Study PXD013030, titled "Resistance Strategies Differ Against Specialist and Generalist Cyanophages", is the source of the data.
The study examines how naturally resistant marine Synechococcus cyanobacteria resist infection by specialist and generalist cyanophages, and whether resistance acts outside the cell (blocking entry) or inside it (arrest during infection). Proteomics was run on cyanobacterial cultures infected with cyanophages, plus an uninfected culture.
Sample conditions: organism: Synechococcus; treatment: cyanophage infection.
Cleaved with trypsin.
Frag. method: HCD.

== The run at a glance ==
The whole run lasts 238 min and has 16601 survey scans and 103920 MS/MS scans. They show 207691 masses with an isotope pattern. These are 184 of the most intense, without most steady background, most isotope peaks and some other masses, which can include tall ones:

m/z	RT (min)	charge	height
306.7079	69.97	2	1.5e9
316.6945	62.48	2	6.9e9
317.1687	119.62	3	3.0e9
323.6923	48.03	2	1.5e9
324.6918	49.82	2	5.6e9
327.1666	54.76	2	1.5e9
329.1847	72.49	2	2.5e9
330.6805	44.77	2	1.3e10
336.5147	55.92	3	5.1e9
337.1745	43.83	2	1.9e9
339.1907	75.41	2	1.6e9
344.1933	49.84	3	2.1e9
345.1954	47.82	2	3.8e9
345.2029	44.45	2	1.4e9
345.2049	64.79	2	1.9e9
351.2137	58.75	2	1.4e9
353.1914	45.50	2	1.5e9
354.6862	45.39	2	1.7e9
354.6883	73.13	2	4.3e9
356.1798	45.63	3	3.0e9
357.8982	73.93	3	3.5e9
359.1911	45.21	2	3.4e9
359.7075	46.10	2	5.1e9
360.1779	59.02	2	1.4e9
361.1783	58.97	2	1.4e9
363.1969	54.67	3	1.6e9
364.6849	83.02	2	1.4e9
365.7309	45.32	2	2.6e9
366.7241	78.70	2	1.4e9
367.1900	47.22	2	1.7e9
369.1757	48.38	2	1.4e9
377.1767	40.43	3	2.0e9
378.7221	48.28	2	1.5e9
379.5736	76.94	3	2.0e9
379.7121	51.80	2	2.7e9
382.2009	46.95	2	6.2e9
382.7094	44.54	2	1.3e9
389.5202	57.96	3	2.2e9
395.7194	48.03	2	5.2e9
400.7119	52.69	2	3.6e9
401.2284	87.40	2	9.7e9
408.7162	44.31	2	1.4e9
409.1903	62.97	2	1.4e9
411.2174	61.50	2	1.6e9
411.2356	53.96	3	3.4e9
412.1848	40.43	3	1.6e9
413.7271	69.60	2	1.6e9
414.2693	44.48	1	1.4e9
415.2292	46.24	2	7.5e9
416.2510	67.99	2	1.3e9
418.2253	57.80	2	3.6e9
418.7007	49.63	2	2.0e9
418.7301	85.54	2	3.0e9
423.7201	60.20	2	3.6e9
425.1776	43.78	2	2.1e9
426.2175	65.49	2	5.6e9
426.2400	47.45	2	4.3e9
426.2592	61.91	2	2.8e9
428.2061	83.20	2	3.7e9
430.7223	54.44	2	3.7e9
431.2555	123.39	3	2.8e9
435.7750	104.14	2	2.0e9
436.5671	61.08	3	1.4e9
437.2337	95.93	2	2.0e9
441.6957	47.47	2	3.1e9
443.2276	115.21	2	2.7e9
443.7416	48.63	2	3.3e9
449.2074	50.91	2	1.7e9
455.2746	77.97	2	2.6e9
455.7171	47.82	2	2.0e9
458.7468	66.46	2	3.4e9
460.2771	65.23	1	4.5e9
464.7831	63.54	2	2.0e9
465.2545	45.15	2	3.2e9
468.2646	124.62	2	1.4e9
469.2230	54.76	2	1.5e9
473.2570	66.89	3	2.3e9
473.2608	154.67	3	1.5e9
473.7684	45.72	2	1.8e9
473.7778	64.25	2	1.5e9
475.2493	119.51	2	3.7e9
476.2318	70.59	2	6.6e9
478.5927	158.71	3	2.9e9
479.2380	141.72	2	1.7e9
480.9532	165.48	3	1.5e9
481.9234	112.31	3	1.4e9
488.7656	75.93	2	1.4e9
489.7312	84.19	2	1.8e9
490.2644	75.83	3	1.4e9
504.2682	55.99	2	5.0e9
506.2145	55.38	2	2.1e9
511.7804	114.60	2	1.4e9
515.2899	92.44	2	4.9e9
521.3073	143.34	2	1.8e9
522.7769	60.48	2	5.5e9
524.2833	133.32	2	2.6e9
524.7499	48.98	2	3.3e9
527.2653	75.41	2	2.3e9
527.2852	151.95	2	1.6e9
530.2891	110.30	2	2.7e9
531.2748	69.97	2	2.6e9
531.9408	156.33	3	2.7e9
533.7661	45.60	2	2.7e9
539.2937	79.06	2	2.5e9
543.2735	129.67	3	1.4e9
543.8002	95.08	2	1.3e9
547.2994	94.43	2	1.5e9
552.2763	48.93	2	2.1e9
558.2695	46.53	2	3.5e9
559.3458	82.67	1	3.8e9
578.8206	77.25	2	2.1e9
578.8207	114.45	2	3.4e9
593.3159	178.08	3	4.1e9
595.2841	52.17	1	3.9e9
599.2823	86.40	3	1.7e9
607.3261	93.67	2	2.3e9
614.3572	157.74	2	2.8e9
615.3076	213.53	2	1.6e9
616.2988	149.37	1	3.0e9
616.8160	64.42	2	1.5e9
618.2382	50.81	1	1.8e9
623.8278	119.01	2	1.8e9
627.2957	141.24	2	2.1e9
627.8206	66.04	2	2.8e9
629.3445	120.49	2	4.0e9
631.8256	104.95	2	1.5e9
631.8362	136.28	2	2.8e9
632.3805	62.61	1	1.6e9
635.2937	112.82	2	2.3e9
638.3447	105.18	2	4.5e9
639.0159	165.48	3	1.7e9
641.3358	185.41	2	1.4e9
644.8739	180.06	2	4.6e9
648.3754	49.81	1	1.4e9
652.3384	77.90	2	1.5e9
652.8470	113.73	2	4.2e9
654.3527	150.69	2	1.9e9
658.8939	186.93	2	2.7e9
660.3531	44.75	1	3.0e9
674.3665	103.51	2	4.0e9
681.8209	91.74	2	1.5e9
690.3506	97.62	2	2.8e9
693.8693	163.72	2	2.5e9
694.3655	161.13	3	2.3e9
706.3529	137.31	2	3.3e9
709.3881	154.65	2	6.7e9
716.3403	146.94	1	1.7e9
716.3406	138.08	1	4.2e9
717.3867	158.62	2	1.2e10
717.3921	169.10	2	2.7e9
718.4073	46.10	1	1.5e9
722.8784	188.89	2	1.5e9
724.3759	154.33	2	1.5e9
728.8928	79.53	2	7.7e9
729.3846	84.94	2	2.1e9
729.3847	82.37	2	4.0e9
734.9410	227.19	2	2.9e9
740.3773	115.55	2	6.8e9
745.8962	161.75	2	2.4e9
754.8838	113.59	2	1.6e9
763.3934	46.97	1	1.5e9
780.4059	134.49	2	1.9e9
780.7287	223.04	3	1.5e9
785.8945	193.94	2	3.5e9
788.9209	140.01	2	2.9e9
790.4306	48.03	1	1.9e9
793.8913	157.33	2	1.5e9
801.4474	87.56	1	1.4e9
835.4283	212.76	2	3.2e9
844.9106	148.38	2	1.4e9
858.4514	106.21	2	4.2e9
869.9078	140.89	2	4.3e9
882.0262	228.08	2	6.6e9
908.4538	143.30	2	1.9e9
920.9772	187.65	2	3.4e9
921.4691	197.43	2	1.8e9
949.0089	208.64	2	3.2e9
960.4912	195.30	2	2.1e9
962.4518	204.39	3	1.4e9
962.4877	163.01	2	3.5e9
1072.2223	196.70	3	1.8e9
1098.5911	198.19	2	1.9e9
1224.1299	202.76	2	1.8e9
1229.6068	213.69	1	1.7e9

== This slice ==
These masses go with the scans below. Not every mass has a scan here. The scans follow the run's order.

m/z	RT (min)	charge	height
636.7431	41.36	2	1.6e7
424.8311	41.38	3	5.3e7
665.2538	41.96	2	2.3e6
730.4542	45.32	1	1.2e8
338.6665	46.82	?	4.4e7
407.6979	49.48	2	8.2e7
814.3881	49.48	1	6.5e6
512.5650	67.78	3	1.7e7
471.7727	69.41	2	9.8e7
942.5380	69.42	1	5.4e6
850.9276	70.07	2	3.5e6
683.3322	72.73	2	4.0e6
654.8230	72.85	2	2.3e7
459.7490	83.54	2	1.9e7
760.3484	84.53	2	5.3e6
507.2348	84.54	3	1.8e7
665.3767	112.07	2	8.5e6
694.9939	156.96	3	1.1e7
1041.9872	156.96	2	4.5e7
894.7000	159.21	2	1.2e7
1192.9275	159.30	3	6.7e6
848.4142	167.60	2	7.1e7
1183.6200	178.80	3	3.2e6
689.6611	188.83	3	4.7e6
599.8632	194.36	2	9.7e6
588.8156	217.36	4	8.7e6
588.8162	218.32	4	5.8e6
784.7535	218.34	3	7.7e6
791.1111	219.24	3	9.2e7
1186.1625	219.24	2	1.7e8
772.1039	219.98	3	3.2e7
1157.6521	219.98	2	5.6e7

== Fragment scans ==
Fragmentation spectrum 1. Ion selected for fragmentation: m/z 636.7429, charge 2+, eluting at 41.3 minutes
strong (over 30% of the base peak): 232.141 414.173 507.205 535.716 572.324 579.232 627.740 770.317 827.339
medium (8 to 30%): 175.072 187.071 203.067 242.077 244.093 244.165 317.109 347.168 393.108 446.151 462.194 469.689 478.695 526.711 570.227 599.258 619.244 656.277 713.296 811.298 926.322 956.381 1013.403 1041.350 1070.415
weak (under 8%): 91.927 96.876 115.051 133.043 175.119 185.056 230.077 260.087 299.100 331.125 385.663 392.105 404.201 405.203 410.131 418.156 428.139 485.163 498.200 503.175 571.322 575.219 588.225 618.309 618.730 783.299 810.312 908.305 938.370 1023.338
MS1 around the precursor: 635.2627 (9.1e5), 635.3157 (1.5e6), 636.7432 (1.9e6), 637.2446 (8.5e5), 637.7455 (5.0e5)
Peak assignments: 175.119 (y1 +R) | 232.141 (y2 +G) | 347.168 (y3 +D) | 462.194 (y4 +D) | 599.258 (y5 +H) | 656.277 (y6 +G) | 713.296 (y7 +G) | 770.317 (y8 +G) | 385.663 (y8++) | 827.339 (y9 +G) | 414.173 (y9++) | 956.381 (y10 +E) | 478.695 (y10++) | 1013.403 (y11 +G) | 507.205 (y11++) | 1070.415 (y12 +G) | 535.716 (y12++) | 579.232 (y13++ +S) | 203.067 (b2 +DS) | 260.087 (b3 +G) | 317.109 (b4 +G) | 446.151 (b5 +E) | 503.175 (b6 +G) | 811.298 (b10) | 926.322 (b11 +D) | 1041.350 (b12 +D) | 810.312 (y9-NH3) | 938.370 (y10-H2O) | 469.689 (y10-H2O++) | 498.200 (y11-H2O++) | 526.711 (y12-H2O++) | 570.227 (y13-H2O++) | 185.056 (b2-H2O) | 242.077 (b3-H2O) | 299.100 (b4-H2O) | 428.139 (b5-H2O) | 485.163 (b6-H2O) | 908.305 (b11-H2O) | 1023.338 (b12-H2O) | 175.072 (a2) | 418.156 (a5) | 783.299 (a10) | 627.740 (p-H2O++) | 115.051 (int GG) | 187.071 (int GE) | 244.093 (int GGE) | 331.125 (int SGGE)
Candidates, best first:
1. DSGGEGGGGHDDGR (prob. 0.90)

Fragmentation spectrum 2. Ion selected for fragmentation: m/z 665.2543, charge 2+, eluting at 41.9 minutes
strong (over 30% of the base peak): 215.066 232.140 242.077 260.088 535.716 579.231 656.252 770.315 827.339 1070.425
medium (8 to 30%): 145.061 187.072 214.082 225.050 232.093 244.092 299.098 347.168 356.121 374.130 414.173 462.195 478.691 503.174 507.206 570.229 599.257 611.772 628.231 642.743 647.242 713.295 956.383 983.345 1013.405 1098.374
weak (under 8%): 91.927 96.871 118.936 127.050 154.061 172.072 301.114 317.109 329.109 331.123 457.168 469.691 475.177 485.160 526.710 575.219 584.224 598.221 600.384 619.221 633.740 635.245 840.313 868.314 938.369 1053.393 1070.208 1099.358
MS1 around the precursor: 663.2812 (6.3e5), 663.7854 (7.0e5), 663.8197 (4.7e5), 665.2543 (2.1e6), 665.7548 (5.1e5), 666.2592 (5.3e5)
Compared with scan 1, this peptide measures about 57.02 Da heavier. Recurring here: that scan's y9++, y10, y10++, y11, y11++, y12, y12++ and y13++. Shifted by that mass: that scan's b2 to 260.088, b3 to 317.109, b4 to 374.130, b5 to 503.174, b10 to 868.314.
Peak assignments: 232.140 (y2 +GR) | 347.168 (y3 +D) | 462.195 (y4 +D) | 599.257 (y5 +H) | 713.295 (y7 +GG) | 770.315 (y8 +G) | 827.339 (y9 +G) | 414.173 (y9++) | 956.383 (y10 +E) | 478.691 (y10++) | 1013.405 (y11 +G) | 507.206 (y11++) | 1070.425 (y12 +G) | 535.716 (y12++) | 579.231 (y13++ +S) | 260.088 (b2 +(cam)-DS) | 317.109 (b3 +G) | 374.130 (b4 +G) | 503.174 (b5 +E) | 868.314 (b10) | 983.345 (b11 +D) | 1098.374 (b12 +D) | 938.369 (y10-H2O) | 469.691 (y10-H2O++) | 1053.393 (y12-NH3) | 526.710 (y12-H2O++) | 570.229 (y13-H2O++) | 242.077 (b2-H2O) | 299.098 (b3-H2O) | 356.121 (b4-H2O) | 485.160 (b5-H2O) | 145.061 (a1) | 232.093 (a2) | 475.177 (a5) | 656.252 (p-H2O++) | 172.072 (int GGG) | 187.072 (int GE) | 244.092 (int GGE) | 301.114 (int GGEG) | 331.123 (int SGGE)
Candidates, best first:
1. (cam)-DSGGEGGGGHDDGR (prob. 0.55)
2. D(cam)SGGEGGGGHDDGR (prob. 0.35)
The doubt is over which residue is modified.

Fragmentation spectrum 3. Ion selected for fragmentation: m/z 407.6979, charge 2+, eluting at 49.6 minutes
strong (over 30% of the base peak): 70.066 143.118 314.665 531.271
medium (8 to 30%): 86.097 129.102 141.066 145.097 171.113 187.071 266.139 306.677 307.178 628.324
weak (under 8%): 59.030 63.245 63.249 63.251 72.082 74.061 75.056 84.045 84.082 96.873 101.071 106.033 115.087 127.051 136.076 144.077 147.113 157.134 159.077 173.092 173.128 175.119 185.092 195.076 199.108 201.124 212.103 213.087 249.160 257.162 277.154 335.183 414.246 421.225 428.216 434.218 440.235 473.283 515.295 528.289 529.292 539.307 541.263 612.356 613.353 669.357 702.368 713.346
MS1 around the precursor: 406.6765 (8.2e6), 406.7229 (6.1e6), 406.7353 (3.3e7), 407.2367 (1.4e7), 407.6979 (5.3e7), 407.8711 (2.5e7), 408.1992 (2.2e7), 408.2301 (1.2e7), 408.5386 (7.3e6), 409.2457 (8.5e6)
Peak assignments: 175.119 (y1 +R) | 434.218 (y3 +VC(cam)) | 531.271 (y4 +P) | 266.139 (y4++) | 628.324 (y5 +P) | 314.665 (y5++) | 187.071 (b2 +AD) | 159.077 (a2) | 185.092 (int DP-CO) | 213.087 (int DP) | 70.066 (imm P) | 72.082 (imm V)
Candidates, best first:
1. ADPPVC(cam)R (prob. 0.85)

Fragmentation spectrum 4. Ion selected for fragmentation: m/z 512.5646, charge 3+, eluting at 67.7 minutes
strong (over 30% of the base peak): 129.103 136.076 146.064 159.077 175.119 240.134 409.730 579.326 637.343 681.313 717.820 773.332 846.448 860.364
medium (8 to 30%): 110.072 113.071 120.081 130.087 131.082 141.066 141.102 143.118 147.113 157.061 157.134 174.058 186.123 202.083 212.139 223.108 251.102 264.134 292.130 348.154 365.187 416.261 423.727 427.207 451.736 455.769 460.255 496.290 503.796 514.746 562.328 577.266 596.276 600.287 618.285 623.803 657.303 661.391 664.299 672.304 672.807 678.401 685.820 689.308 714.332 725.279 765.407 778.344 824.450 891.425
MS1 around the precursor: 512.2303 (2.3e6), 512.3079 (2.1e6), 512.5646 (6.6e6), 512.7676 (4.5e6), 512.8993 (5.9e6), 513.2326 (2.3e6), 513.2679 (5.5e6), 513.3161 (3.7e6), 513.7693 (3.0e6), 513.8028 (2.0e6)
Peak assignments: 147.113 (y1 +K) | 365.187 (y3 +M(ox)A) | 577.266 (y5 +PD) | 664.299 (y6 +S) | 778.344 (y7 +N) | 891.425 (y8 +L) | 514.746 (y9++ +H) | 596.276 (y10++ +Y) | 689.308 (y12++ +GE) | 717.820 (y13++ +G) | 159.077 (b2 +TG) | 129.103 (y1-H2O) | 130.087 (y1-NH3) | 685.820 (y13-CH4SO++) | 141.066 (b2-H2O) | 131.082 (a2) | 110.072 (imm H) | 136.076 (imm Y)
Candidates, best first:
1. TGGEYHLNSPDM(ox)AK (prob. 0.99)

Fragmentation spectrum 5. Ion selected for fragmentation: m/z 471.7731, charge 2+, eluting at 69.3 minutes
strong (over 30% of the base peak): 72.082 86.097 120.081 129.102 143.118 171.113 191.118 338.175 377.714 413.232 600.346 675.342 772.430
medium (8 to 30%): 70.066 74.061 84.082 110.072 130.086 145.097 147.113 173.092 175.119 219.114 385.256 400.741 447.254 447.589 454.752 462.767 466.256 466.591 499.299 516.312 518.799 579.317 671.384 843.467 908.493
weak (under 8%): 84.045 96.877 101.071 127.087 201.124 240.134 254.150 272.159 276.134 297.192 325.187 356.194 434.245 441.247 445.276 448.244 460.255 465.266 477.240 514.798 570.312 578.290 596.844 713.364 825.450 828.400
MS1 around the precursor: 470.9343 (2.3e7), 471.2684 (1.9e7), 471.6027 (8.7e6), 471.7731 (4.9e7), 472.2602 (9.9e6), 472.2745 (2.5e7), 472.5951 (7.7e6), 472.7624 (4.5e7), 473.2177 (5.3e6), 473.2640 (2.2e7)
Peak assignments: 175.119 (y1 +R) | 385.256 (y3 +PL) | 499.299 (y4 +N) | 600.346 (y5 +T) | 671.384 (y6 +A) | 772.430 (y7 +T) | 843.467 (y8 +A) | 171.113 (b2 +VA) | 272.159 (b3 +T) | 377.714 (y7-H2O++) | 825.450 (y8-H2O) | 413.232 (y8-H2O++) | 254.150 (b3-H2O) | 325.187 (b4-H2O) | 143.118 (a2) | 462.767 (p-H2O++) | 145.097 (int AT-CO) | 173.092 (int AT) | 70.066 (imm P) | 72.082 (imm V) | 74.061 (imm T) | 86.097 (imm L/I)
Candidates, best first:
1. VATATNPLR (prob. 0.99)
Apparently also in the isolation window: AFGVKPTGHAGLGAK/3 at m/z 470.93, with 147.113 (y1) | 219.114 (b2) | 276.134 (b3) | 445.276 (y5) | 516.312 (y6) | 908.493 (y10)

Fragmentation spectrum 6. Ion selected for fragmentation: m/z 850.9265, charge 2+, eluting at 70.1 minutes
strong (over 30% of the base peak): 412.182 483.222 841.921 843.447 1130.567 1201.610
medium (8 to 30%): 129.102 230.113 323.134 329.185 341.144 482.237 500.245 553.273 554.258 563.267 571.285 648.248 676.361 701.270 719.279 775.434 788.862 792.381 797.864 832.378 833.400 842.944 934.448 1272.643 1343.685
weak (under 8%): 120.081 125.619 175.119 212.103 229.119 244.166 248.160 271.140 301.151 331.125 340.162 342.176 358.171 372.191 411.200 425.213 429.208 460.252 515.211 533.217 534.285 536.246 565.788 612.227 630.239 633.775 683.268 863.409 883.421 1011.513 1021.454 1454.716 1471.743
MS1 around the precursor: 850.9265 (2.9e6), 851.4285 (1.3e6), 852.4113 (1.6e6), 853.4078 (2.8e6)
Peak assignments: 248.160 (y2 +KT) | 792.381 (y7) | 863.409 (y8 +A) | 934.448 (y9 +A) | 1130.567 (y11 +PV) | 565.788 (y11++) | 1201.610 (y12 +A) | 1272.643 (y13 +A) | 1343.685 (y14 +A) | 1471.743 (y15 +Q) | 230.113 (b2 +QT) | 358.171 (b3 +Q) | 429.208 (b4 +A) | 500.245 (b5 +A) | 571.285 (b6 +A) | 1454.716 (y15-NH3) | 212.103 (b2-H2O) | 340.162 (b3-H2O) | 341.144 (b3-NH3) | 411.200 (b4-H2O) | 412.182 (b4-NH3) | 482.237 (b5-H2O) | 483.222 (b5-NH3) | 553.273 (b6-H2O) | 554.258 (b6-NH3) | 841.921 (p-H2O++) | 271.140 (int QAA) | 301.151 (int TQA) | 342.176 (int QAAA)
Candidates, best first:
1. QTQAAAPVAASAEEQKT (prob. 0.99)

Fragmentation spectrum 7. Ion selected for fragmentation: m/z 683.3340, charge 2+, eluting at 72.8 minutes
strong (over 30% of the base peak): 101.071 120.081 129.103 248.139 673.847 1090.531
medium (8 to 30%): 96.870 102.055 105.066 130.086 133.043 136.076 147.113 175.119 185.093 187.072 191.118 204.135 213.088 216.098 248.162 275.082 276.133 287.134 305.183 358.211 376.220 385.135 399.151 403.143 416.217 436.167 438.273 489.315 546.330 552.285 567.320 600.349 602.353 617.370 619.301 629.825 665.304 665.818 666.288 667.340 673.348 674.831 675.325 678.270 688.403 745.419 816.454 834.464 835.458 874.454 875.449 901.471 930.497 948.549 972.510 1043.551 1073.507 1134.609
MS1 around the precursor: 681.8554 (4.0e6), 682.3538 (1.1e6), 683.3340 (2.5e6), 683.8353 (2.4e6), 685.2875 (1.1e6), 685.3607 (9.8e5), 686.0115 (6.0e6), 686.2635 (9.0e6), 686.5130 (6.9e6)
Peak assignments: 147.113 (y1 +K) | 248.162 (y2 +T) | 376.220 (y3 +Q) | 617.370 (y5 +QI) | 688.403 (y6 +A) | 816.454 (y7 +Q) | 930.497 (y8 +N) | 1090.531 (y9 +C(cam)) | 619.301 (y10++ +F) | 276.133 (b2 +(cam)-AF) | 436.167 (b3 +C(cam)) | 678.270 (b5 +NQ) | 129.103 (y1-H2O) | 130.086 (y1-NH3) | 358.211 (y3-H2O) | 1073.507 (y9-NH3) | 101.071 (a1) | 248.139 (a2) | 674.831 (p-NH3++) | 275.082 (int C(cam)N) | 403.143 (int C(cam)NQ) | 120.081 (imm F) | 133.043 (imm C(cam))
Candidates, best first:
1. (cam)-AFC(cam)NQAQIQTK (prob. 0.80)

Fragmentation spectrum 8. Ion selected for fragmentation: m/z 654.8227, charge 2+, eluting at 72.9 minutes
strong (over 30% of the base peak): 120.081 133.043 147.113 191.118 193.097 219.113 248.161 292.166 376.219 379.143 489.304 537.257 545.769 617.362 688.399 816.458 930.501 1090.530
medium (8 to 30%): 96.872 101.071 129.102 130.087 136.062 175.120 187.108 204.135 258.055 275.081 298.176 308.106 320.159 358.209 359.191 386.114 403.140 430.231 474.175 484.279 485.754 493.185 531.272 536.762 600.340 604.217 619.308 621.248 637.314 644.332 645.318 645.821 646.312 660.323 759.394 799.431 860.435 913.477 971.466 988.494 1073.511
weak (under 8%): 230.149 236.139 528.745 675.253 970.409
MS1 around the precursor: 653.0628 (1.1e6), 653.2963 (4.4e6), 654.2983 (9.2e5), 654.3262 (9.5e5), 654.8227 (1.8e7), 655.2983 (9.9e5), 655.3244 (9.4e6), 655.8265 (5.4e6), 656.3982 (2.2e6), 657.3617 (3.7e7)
Peak assignments: 147.113 (y1 +K) | 248.161 (y2 +T) | 376.219 (y3 +Q) | 489.304 (y4 +I) | 617.362 (y5 +Q) | 688.399 (y6 +A) | 816.458 (y7 +Q) | 930.501 (y8 +N) | 1090.530 (y9 +C(cam)) | 545.769 (y9++) | 619.308 (y10++ +F) | 219.113 (b2 +AF) | 379.143 (b3 +C(cam)) | 493.185 (b4 +N) | 621.248 (b5 +Q) | 129.102 (y1-H2O) | 130.087 (y1-NH3) | 230.149 (y2-H2O) | 358.209 (y3-H2O) | 359.191 (y3-NH3) | 600.340 (y5-NH3) | 799.431 (y7-NH3) | 913.477 (y8-NH3) | 1073.511 (y9-NH3) | 536.762 (y9-H2O++) | 537.257 (y9-NH3++) | 604.217 (b5-NH3) | 675.253 (b6-NH3) | 191.118 (a2) | 645.821 (p-H2O++) | 646.312 (p-NH3++) | 275.081 (int C(cam)N) | 308.106 (int FC(cam)) | 403.140 (int C(cam)NQ) | 474.175 (int C(cam)NQA) | 101.071 (imm Q) | 120.081 (imm F) | 133.043 (imm C(cam))
Candidates, best first:
1. AFC(cam)NQAQIQTK (prob. 0.99)

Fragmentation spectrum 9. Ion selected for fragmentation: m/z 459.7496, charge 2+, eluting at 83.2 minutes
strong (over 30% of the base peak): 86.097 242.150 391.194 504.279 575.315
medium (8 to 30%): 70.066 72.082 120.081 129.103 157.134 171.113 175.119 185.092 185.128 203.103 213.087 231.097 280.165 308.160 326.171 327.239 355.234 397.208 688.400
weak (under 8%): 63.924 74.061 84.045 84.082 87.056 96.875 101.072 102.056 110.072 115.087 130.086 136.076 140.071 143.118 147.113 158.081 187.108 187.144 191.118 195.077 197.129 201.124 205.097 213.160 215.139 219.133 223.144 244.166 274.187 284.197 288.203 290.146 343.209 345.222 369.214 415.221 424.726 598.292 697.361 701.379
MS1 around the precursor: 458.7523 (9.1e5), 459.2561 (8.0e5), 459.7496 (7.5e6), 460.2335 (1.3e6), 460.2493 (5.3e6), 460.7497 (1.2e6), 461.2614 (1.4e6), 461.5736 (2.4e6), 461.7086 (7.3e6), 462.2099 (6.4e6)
Peak assignments: 175.119 (y1 +R) | 290.146 (y2 +D) | 391.194 (y3 +T) | 504.279 (y4 +I) | 575.315 (y5 +A) | 688.400 (y6 +L) | 231.097 (b2 +ET) | 415.221 (b4 +LA) | 213.087 (b2-H2O) | 326.171 (b3-H2O) | 397.208 (b4-H2O) | 102.056 (a1) | 203.103 (a2) | 157.134 (int LA-CO) | 185.128 (int LA) | 187.144 (int TL-CO) | 197.129 (int TL-H2O) | 215.139 (int TL) | 74.061 (imm T) | 84.045 (imm E-H2O) | 86.097 (imm L/I)
Candidates, best first:
1. ETLAITDR (prob. 0.99)

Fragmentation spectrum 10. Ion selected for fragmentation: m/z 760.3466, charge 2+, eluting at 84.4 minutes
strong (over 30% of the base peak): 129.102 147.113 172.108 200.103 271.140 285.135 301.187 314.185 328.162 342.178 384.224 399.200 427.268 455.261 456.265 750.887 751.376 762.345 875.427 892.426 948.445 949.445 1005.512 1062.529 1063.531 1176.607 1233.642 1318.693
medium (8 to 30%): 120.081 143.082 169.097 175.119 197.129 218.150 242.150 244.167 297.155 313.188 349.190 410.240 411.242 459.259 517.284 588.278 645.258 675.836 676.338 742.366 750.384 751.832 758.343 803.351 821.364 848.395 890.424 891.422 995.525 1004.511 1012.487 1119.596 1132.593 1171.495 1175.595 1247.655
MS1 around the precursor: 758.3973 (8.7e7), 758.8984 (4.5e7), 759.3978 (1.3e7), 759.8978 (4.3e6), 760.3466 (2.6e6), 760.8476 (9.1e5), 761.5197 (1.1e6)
Against scan 4, this peptide measures about 15.99 Da lighter. Shared peaks include scan 4's y1. Shifted by that mass, divided by the ion's charge: scan 4's y3 to 349.190, y7 to 762.345, y8 to 875.427, y10++ to 588.278.
Peak assignments: 147.113 (y1 +K) | 218.150 (y2 +A) | 349.190 (y3 +M) | 762.345 (y7) | 875.427 (y8 +L) | 1012.487 (y9 +H) | 588.278 (y10++ +Y) | 645.258 (b6) | 758.343 (b7 +L) | 1171.495 (b11) | 129.102 (y1-H2O) | 751.832 (p-NH3++)
Candidates, best first:
1. TGGEYHLNSPDMAK (prob. 0.90)

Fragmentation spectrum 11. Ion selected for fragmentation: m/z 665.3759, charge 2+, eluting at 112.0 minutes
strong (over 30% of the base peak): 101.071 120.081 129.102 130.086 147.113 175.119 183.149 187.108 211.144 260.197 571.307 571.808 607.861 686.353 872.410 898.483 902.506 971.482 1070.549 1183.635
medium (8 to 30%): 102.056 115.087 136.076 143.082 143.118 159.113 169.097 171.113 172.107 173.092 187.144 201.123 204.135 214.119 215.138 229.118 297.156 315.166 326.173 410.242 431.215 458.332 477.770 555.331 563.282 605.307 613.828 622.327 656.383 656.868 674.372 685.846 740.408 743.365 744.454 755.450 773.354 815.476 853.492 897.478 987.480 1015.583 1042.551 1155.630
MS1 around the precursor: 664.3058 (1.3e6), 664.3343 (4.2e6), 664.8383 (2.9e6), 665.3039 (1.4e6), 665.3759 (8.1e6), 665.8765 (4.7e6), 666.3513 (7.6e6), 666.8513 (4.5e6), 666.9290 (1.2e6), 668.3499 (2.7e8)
Peak assignments: 147.113 (y1 +K) | 260.197 (y2 +I) | 458.332 (y4 +VV) | 607.861 (y11++) | 872.410 (b8) | 971.482 (b9 +V) | 1070.549 (b10 +V) | 1183.635 (b11 +I) | 129.102 (y1-H2O) | 130.086 (y1-NH3) | 187.108 (a2) | 1042.551 (a10) | 1155.630 (a11) | 102.056 (imm E)
Candidates, best first:
1. DVGLSREDVVIK (prob. 0.90)

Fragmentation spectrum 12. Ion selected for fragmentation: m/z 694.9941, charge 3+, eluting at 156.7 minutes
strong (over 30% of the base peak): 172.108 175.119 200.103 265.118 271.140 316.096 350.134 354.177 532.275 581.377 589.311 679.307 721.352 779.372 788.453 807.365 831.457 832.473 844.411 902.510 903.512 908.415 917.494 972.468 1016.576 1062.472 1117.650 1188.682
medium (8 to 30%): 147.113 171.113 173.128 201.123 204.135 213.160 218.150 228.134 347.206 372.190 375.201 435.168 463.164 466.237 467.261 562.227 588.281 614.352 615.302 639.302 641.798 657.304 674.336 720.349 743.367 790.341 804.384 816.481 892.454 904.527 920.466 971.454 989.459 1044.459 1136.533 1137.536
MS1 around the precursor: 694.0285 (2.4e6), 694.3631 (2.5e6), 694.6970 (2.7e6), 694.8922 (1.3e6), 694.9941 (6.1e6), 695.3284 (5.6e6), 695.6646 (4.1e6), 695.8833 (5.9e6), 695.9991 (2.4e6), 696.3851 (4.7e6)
Peak assignments: 147.113 (y1 +K) | 218.150 (y2 +A) | 532.275 (y5 +ANE) | 679.307 (y6 +M(ox)) | 807.365 (y7 +Q) | 908.415 (y8 +T) | 657.304 (b6) | 804.384 (b7 +F) | 1062.472 (b10 +GSN) | 201.123 (y2-NH3) | 743.367 (y7-CH4SO) | 790.341 (y7-NH3) | 844.411 (y8-CH4SO) | 639.302 (b6-H2O) | 1044.459 (b10-H2O) | 171.113 (a2) | 372.190 (int GSNL)
Candidates, best first:
1. TPTLDEFGSNLTQM(ox)ANEAK (prob. 0.99)
Apparently also in the isolation window: VGAFVESGDILVGK/2 at m/z 695.88, with 204.135 (y2) | 228.134 (b3) | 375.201 (b4) | 788.453 (y8) | 917.494 (y9)

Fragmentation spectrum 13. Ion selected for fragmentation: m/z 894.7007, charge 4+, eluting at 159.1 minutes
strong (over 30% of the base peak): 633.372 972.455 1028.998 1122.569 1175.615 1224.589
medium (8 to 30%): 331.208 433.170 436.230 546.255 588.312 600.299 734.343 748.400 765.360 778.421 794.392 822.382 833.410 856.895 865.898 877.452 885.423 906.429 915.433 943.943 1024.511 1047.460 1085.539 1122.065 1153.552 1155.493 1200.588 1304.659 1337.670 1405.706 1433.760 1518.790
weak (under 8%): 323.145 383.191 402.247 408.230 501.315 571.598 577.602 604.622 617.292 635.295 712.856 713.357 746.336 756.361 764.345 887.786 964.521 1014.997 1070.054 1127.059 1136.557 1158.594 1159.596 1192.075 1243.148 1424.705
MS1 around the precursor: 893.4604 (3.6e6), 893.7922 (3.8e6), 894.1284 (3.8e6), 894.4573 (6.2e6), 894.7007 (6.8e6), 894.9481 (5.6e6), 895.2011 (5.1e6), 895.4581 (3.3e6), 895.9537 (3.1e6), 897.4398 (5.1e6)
Peak assignments: 402.247 (y3 +NLR) | 501.315 (y4 +V) | 778.421 (y6 +NY) | 964.521 (y8 +SV) | 1175.615 (y10 +PN) | 588.312 (y10++) | 1304.659 (y11 +E) | 1405.706 (y12 +T) | 1518.790 (y13 +I) | 1047.460 (b9) | 765.360 (b14++) | 822.382 (b15++ +N) | 865.898 (b16++ +S) | 577.602 (b16+++) | 915.433 (b17++ +V) | 943.943 (b18++ +G) | 972.455 (b19++ +G) | 1028.998 (b20++ +I) | 1085.539 (b21++ +I) | 1200.588 (b23++ +TE) | 1158.594 (y10-NH3) | 756.361 (b14-H2O++) | 856.895 (b16-H2O++) | 906.429 (b17-H2O++) | 1127.059 (b22-H2O++) | 1192.075 (b23-NH3++) | 1159.596 (y10-NH3 isotope)
Candidates, best first:
1. RAAEYM(ox)THAPNASINSVGGIITEPNSVNYVNLR via the M+1 peak (prob. 0.85)

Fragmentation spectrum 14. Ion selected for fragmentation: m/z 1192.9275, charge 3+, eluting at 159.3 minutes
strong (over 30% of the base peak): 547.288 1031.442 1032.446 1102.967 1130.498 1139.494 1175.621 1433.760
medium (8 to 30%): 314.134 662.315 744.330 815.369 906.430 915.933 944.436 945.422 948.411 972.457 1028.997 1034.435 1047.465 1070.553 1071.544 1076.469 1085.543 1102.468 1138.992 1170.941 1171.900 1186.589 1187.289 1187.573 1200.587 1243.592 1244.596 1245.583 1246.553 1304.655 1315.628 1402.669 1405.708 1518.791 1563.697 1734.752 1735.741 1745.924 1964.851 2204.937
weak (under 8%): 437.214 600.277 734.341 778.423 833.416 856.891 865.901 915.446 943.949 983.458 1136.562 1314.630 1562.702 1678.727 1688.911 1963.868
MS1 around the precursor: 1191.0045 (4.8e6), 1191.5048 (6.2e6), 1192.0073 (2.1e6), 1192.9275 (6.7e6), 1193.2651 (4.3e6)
Peak assignments: 778.423 (y6) | 1175.621 (y10) | 1304.655 (y11 +E) | 1405.708 (y12 +T) | 1518.791 (y13 +I) | 1688.911 (y15 +GI) | 1745.924 (y16 +G) | 1047.465 (b9) | 865.901 (b16++) | 915.446 (b17++ +V) | 943.949 (b18++ +G) | 972.457 (b19++ +G) | 1028.997 (b20++ +I) | 1085.543 (b21++ +I) | 1200.587 (b23++ +TE) | 856.891 (b16-H2O++) | 906.430 (b17-H2O++) | 1186.589 (p-NH3+++)
Candidates, best first:
1. RAAEYM(ox)THAPNASINSVGGIITEPNSVNYVNLR via the M+2 peak (prob. 0.85)

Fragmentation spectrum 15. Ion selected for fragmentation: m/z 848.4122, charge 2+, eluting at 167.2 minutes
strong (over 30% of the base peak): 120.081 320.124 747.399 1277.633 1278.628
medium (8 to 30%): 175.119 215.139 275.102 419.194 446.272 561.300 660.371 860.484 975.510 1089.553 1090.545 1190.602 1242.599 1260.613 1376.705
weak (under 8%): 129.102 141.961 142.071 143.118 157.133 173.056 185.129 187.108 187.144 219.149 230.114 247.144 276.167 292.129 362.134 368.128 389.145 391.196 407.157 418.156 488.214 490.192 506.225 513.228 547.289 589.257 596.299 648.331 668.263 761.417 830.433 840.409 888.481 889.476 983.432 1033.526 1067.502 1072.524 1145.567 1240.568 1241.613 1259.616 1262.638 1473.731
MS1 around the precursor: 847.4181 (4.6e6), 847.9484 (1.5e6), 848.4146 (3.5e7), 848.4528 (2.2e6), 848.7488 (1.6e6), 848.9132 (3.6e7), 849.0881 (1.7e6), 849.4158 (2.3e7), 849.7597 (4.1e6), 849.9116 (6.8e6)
Peak assignments: 175.119 (y1 +R) | 276.167 (y2 +T) | 446.272 (y4 +GL) | 561.300 (y5 +D) | 660.371 (y6 +V) | 747.399 (y7 +S) | 860.484 (y8 +L) | 975.510 (y9 +D) | 1089.553 (y10 +N) | 1190.602 (y11 +T) | 1277.633 (y12 +S) | 1376.705 (y13 +V) | 173.056 (b2 +DG) | 320.124 (b3 +F) | 419.194 (b4 +V) | 506.225 (b5 +S) | 1072.524 (y10-NH3) | 1259.616 (y12-H2O) | 1260.613 (y12-NH3) | 488.214 (b5-H2O) | 589.257 (b6-H2O) | 292.129 (a3) | 391.196 (a4) | 187.108 (int VS) | 187.144 (int LT-CO) | 215.139 (int LT) | 219.149 (int FV-CO) | 247.144 (int FV) | 418.156 (int STND) | 120.081 (imm F) | 1278.628 (y12 isotope)
Candidates, best first:
1. DGFVSTNDLSVDGLTR (prob. 0.99)

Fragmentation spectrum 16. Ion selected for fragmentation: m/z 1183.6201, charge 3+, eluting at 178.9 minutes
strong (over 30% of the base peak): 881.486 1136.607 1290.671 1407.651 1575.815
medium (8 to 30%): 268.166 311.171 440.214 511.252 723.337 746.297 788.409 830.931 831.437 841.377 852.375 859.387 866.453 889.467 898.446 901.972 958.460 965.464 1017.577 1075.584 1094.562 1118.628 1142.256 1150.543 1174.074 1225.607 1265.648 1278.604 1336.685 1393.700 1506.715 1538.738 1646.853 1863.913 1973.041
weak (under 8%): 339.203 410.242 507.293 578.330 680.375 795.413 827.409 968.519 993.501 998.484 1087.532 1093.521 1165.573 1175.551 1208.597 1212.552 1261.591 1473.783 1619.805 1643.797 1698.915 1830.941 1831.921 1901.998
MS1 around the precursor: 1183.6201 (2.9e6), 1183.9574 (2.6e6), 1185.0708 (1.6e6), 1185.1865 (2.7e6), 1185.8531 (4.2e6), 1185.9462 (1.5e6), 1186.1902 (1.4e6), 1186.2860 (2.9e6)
Peak assignments: 881.486 (y9) | 968.519 (y10 +S) | 1136.607 (y12 +PA) | 1265.648 (y13 +E) | 1336.685 (y14 +A) | 1575.815 (y17 +PAA) | 788.409 (y17++) | 1646.853 (y18 +A) | 680.375 (b7) | 827.409 (b8 +M(ox)) | 898.446 (b9 +A) | 1094.562 (b11 +PV) | 1225.607 (b12 +M) | 1393.700 (b14 +PA) | 1901.998 (b20) | 1973.041 (b21 +A) | 268.166 (int LPG) | 311.171 (int APAA) | 339.203 (int APVA) | 410.242 (int PVAAA) | 440.214 (int PAAAE) | 507.293 (int PAPVAA)
Candidates, best first:
1. NLPGQAVM(ox)APVMPAPVAAAVAPAAAEPASPPPAATATR via the M+1 peak (prob. 0.90)

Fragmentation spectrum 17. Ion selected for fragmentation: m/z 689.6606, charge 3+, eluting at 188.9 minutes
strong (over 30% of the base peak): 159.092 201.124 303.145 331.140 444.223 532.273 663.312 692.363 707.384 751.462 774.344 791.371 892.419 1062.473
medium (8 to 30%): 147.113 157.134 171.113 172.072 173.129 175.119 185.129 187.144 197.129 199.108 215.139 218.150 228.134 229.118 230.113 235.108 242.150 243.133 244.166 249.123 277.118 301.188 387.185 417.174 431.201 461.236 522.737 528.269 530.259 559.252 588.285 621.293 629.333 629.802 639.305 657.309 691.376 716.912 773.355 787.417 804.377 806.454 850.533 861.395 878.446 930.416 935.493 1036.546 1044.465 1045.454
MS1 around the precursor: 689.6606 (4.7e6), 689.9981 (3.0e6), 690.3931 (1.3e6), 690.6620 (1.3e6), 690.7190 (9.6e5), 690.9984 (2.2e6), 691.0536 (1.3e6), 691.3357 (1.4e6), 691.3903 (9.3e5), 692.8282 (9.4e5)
Compared with scan 12, this peptide measures about 16.00 Da lighter. The peaks in common include scan 12's b6, b7, b10, y1, y2 and y5. Moved by the same mass: that scan's y6 to 663.312, y7 to 791.371, y8 to 892.419.
Peak assignments: 147.113 (y1 +K) | 218.150 (y2 +A) | 461.236 (y4 +NE) | 532.273 (y5 +A) | 663.312 (y6 +M) | 791.371 (y7 +Q) | 892.419 (y8 +T) | 199.108 (b2 +TP) | 528.269 (b5 +TLD) | 657.309 (b6 +E) | 804.377 (b7 +F) | 861.395 (b8 +G) | 1062.473 (b10 +SN) | 201.124 (y2-NH3) | 773.355 (y7-H2O) | 774.344 (y7-NH3) | 387.185 (y7-H2O++) | 639.305 (b6-H2O) | 930.416 (b9-H2O) | 1044.465 (b10-H2O) | 1045.454 (b10-NH3) | 171.113 (a2) | 187.144 (int TL-CO) | 197.129 (int TL-H2O) | 215.139 (int TL) | 228.134 (int NL) | 229.118 (int LD) | 230.113 (int TQ) | 249.123 (int EF-CO) | 277.118 (int EF) | 331.140 (int QMA)
Candidates, best first:
1. TPTLDEFGSNLTQMANEAK (prob. 0.98)

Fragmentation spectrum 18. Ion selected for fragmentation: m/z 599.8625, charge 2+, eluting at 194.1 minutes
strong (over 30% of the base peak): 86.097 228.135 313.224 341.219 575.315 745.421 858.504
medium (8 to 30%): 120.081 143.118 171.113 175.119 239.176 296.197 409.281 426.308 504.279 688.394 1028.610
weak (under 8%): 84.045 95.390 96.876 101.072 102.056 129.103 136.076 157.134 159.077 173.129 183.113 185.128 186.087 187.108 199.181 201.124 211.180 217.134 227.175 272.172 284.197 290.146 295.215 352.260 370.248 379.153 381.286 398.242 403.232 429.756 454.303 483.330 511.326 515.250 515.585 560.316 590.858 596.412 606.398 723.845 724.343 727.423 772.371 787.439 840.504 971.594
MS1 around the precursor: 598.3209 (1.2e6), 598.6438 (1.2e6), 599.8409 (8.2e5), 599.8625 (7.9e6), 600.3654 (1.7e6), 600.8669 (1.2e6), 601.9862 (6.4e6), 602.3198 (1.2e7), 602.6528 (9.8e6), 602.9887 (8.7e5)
Peak assignments: 175.119 (y1 +R) | 290.146 (y2 +D) | 403.232 (y3 +L) | 504.279 (y4 +T) | 575.315 (y5 +A) | 688.394 (y6 +I) | 745.421 (y7 +G) | 858.504 (y8 +L) | 429.756 (y8++) | 971.594 (y9 +L) | 1028.610 (y10 +G) | 171.113 (b2 +GL) | 228.135 (b3 +G) | 341.219 (b4 +L) | 454.303 (b5 +L) | 511.326 (b6 +G) | 606.398 (b7-H2O) | 143.118 (a2) | 313.224 (a4) | 426.308 (a5) | 483.330 (a6) | 590.858 (p-H2O++) | 157.134 (int IA-CO) | 185.128 (int IA) | 199.181 (int LL-CO) | 227.175 (int LL) | 284.197 (int LGL) | 86.097 (imm L/I)
Candidates, best first:
1. GLGLLGIATLDR (prob. 0.99)

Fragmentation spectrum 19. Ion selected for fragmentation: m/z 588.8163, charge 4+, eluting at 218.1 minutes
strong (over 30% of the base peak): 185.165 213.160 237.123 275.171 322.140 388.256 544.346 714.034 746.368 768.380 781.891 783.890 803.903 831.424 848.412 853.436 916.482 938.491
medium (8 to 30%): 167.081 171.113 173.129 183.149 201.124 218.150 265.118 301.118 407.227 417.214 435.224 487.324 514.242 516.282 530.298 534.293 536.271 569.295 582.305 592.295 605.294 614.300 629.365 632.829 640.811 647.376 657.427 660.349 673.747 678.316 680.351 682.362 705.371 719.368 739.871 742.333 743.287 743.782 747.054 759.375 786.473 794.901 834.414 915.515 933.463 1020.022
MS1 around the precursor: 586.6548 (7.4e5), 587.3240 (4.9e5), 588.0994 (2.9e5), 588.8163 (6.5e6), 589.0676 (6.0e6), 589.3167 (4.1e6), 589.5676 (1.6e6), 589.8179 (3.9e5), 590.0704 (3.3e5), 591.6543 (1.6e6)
Peak assignments: none
Candidates, best first: unidentified

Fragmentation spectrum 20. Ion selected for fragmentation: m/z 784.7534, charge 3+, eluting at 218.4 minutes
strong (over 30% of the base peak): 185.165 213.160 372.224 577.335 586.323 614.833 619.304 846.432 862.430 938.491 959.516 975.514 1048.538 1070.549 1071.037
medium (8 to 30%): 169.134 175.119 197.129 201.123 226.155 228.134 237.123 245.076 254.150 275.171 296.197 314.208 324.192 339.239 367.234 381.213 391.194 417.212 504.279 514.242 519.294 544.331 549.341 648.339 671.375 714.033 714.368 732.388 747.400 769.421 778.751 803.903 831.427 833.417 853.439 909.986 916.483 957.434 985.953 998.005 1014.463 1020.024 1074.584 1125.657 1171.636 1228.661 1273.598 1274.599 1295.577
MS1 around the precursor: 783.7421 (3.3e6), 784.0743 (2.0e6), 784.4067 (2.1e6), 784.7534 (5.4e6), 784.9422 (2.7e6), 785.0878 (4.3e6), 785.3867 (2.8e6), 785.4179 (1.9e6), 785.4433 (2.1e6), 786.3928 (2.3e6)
Peak assignments: 275.171 (y3 +GAK) | 1125.657 (y11) | 803.903 (y16++) | 853.439 (y17++ +V) | 909.986 (y18++ +I) | 938.491 (y19++ +G) | 1020.024 (y20++ +Y) | 1070.549 (y21++ +T) | 714.033 (y21+++) | 213.160 (b2 +LV) | 314.208 (b3 +T) | 201.123 (y2-NH3) | 296.197 (b3-H2O) | 185.165 (a2) | 778.751 (p-H2O+++) | 228.134 (int VAG) | 714.368 (y21+++ isotope)
Candidates, best first:
1. LVTYGIVAGDVTPIEEIGVIGAK and a calcium ion in place of two protons (+37.947 Da), position not fixed by the fragments (prob. 0.40)

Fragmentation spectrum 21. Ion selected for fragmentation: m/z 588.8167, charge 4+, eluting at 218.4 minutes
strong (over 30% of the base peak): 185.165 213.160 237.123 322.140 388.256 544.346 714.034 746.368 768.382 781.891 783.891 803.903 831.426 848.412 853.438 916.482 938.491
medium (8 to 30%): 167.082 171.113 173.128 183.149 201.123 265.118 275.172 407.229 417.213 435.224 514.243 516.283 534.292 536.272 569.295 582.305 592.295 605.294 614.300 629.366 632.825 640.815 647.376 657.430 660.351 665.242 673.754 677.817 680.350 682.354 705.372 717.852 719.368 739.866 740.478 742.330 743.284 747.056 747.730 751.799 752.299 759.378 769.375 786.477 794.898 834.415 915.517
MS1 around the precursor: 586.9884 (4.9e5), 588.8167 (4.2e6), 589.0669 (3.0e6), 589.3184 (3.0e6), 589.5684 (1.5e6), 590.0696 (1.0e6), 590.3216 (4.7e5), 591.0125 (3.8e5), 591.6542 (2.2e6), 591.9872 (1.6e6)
Peak assignments: 275.172 (y3 +GAK) | 388.256 (y4 +I) | 544.346 (y6 +GV) | 657.430 (y7 +I) | 786.477 (y8 +E) | 582.305 (y11++ +PIE(ca)) | 632.825 (y12++ +T) | 682.354 (y13++ +V) | 768.382 (y15++ +GD) | 803.903 (y16++ +A) | 853.438 (y17++ +V) | 938.491 (y19++ +GI) | 213.160 (b2 +LV) | 534.292 (b5 +TYG) | 647.376 (b6 +I) | 201.123 (y2-NH3) | 759.378 (y15-H2O++) | 794.898 (y16-H2O++) | 516.283 (b5-H2O) | 629.366 (b6-H2O) | 185.165 (a2) | 171.113 (int GI) | 237.123 (int TY-CO) | 265.118 (int TY) | 322.140 (int TYG) | 435.224 (int TYGI)
Candidates, best first:
1. LVTYGIVAGDVTPIEEIGVIGAK and a calcium ion in place of two protons (+37.947 Da), position not fixed by the fragments (prob. 0.90)

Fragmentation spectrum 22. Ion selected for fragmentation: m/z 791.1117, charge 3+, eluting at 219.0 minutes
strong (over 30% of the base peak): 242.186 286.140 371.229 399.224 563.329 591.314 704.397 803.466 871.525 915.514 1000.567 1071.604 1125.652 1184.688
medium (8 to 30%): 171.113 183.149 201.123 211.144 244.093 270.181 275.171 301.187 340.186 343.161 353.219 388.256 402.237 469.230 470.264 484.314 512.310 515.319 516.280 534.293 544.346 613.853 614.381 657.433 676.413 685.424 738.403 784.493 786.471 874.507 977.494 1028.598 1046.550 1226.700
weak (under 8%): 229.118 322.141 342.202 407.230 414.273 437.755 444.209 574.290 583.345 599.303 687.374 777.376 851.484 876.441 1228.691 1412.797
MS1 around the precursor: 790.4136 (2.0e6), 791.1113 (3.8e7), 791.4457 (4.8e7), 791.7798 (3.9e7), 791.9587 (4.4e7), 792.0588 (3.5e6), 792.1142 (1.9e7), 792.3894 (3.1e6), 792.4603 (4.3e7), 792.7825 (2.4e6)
Against scan 21, the neutral mass is about 19.08 Da heavier. Shared peaks include scan 21's y3, y4, y6, y7 and y8.
Peak assignments: 275.171 (y3 +GAK) | 388.256 (y4 +I) | 544.346 (y6 +GV) | 657.433 (y7 +I) | 786.471 (y8 +E) | 915.514 (y9 +E) | 1028.598 (y10 +I) | 1125.652 (y11 +P) | 563.329 (y11++) | 1226.700 (y12 +T) | 613.853 (y12++) | 171.113 (b1 +(cam)-L) | 270.181 (b2 +V) | 371.229 (b3 +T) | 534.293 (b4 +Y) | 591.314 (b5 +G) | 704.397 (b6 +I) | 803.466 (b7 +V) | 874.507 (b8 +A) | 1046.550 (b10 +GD) | 201.123 (y2-NH3) | 353.219 (b3-H2O) | 516.280 (b4-H2O) | 242.186 (a2) | 183.149 (int PI-CO) | 211.144 (int PI) | 244.093 (int AGD) | 322.141 (int TYG) | 340.186 (int PIE) | 343.161 (int VAGD) | 399.224 (int EIGV) | 469.230 (int PIEE)
Candidates, best first:
1. (cam)-LVTYGIVAGDVTPIEEIGVIGAK (prob. 0.85)

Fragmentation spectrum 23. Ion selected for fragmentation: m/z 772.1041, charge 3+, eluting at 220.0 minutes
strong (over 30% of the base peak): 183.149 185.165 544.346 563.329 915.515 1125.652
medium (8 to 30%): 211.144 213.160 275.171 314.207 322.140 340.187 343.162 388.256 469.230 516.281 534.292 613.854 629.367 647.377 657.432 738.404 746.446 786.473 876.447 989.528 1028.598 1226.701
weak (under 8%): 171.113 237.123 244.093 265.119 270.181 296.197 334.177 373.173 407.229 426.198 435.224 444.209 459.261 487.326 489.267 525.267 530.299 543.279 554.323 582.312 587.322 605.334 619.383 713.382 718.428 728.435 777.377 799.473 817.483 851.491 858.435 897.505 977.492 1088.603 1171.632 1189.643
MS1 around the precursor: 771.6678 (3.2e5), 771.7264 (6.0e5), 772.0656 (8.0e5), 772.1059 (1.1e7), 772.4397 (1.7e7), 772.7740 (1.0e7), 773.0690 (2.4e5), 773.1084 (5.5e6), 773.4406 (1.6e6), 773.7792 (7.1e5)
Relative to scan 22, the neutral mass is about 57.02 Da lighter. Recurring here: that scan's y7, y8, y9, y10, y11, y11++, y12 and y12++. Moved by the same mass: that scan's b2 to 213.160, b3 to 314.207, b5 to 534.292, b6 to 647.377, b7 to 746.446.
Peak assignments: 275.171 (y3 +GAK) | 388.256 (y4 +I) | 487.326 (y5 +V) | 544.346 (y6 +G) | 657.432 (y7 +I) | 786.473 (y8 +E) | 915.515 (y9 +E) | 1028.598 (y10 +I) | 1125.652 (y11 +P) | 563.329 (y11++) | 1226.701 (y12 +T) | 613.854 (y12++) | 213.160 (b2 +LV) | 314.207 (b3 +T) | 534.292 (b5 +YG) | 647.377 (b6 +I) | 746.446 (b7 +V) | 817.483 (b8 +A) | 989.528 (b10 +GD) | 1088.603 (b11 +V) | 1189.643 (b12 +T) | 897.505 (y9-H2O) | 554.323 (y11-H2O++) | 296.197 (b3-H2O) | 459.261 (b4-H2O) | 516.281 (b5-H2O) | 629.367 (b6-H2O) | 728.435 (b7-H2O) | 799.473 (b8-H2O) | 1171.632 (b12-H2O) | 185.165 (a2) | 619.383 (a6) | 171.113 (int GI) | 183.149 (int PI-CO) | 211.144 (int PI) | 237.123 (int TY-CO) | 244.093 (int AGD) | 265.119 (int TY) | 270.181 (int GIV) | 322.140 (int TYG) | 334.177 (int YGI) | 340.187 (int PIE) | 343.162 (int VAGD) | 373.173 (int GDVT) | 435.224 (int TYGI) | 469.230 (int PIEE) | 582.312 (int PIEEI)
Candidates, best first:
1. LVTYGIVAGDVTPIEEIGVIGAK (prob. 0.99)

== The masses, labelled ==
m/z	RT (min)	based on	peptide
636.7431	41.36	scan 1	DSGGEGGGGHDDGR
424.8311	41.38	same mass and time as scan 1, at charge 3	DSGGEGGGGHDDGR
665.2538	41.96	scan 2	(cam)-DSGGEGGGGHDDGR (site uncertain)
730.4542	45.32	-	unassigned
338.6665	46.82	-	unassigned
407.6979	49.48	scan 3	ADPPVC(cam)R
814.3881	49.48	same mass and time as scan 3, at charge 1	ADPPVC(cam)R
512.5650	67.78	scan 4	TGGEYHLNSPDM(ox)AK
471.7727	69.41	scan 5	VATATNPLR
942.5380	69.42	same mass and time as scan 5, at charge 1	VATATNPLR
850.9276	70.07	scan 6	QTQAAAPVAASAEEQKT
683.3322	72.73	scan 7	(cam)-AFC(cam)NQAQIQTK (uncertain)
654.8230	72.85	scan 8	AFC(cam)NQAQIQTK
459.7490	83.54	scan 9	ETLAITDR
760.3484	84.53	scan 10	TGGEYHLNSPDMAK
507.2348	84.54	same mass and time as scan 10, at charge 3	TGGEYHLNSPDMAK
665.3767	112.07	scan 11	DVGLSREDVVIK
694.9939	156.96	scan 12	TPTLDEFGSNLTQM(ox)ANEAK
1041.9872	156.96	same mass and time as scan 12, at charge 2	TPTLDEFGSNLTQM(ox)ANEAK
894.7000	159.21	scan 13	RAAEYM(ox)THAPNASINSVGGIITEPNSVNYVNLR via the M+1 peak
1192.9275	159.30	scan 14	RAAEYM(ox)THAPNASINSVGGIITEPNSVNYVNLR via the M+2 peak
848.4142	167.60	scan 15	DGFVSTNDLSVDGLTR
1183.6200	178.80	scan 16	NLPGQAVM(ox)APVMPAPVAAAVAPAAAEPASPPPAATATR via the M+1 peak
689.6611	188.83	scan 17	TPTLDEFGSNLTQMANEAK
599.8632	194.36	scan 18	GLGLLGIATLDR
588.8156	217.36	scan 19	unassigned
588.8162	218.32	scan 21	LVTYGIVAGDVTPIEEIGVIGAK with a calcium ion in place of two protons (+37.947 Da); the site is not settled
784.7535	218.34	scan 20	LVTYGIVAGDVTPIEEIGVIGAK, carrying a calcium ion in place of two protons (+37.947 Da) at an undetermined site (only a guess)
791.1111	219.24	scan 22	(cam)-LVTYGIVAGDVTPIEEIGVIGAK
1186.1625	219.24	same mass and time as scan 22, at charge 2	(cam)-LVTYGIVAGDVTPIEEIGVIGAK
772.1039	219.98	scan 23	LVTYGIVAGDVTPIEEIGVIGAK
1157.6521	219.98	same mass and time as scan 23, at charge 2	LVTYGIVAGDVTPIEEIGVIGAK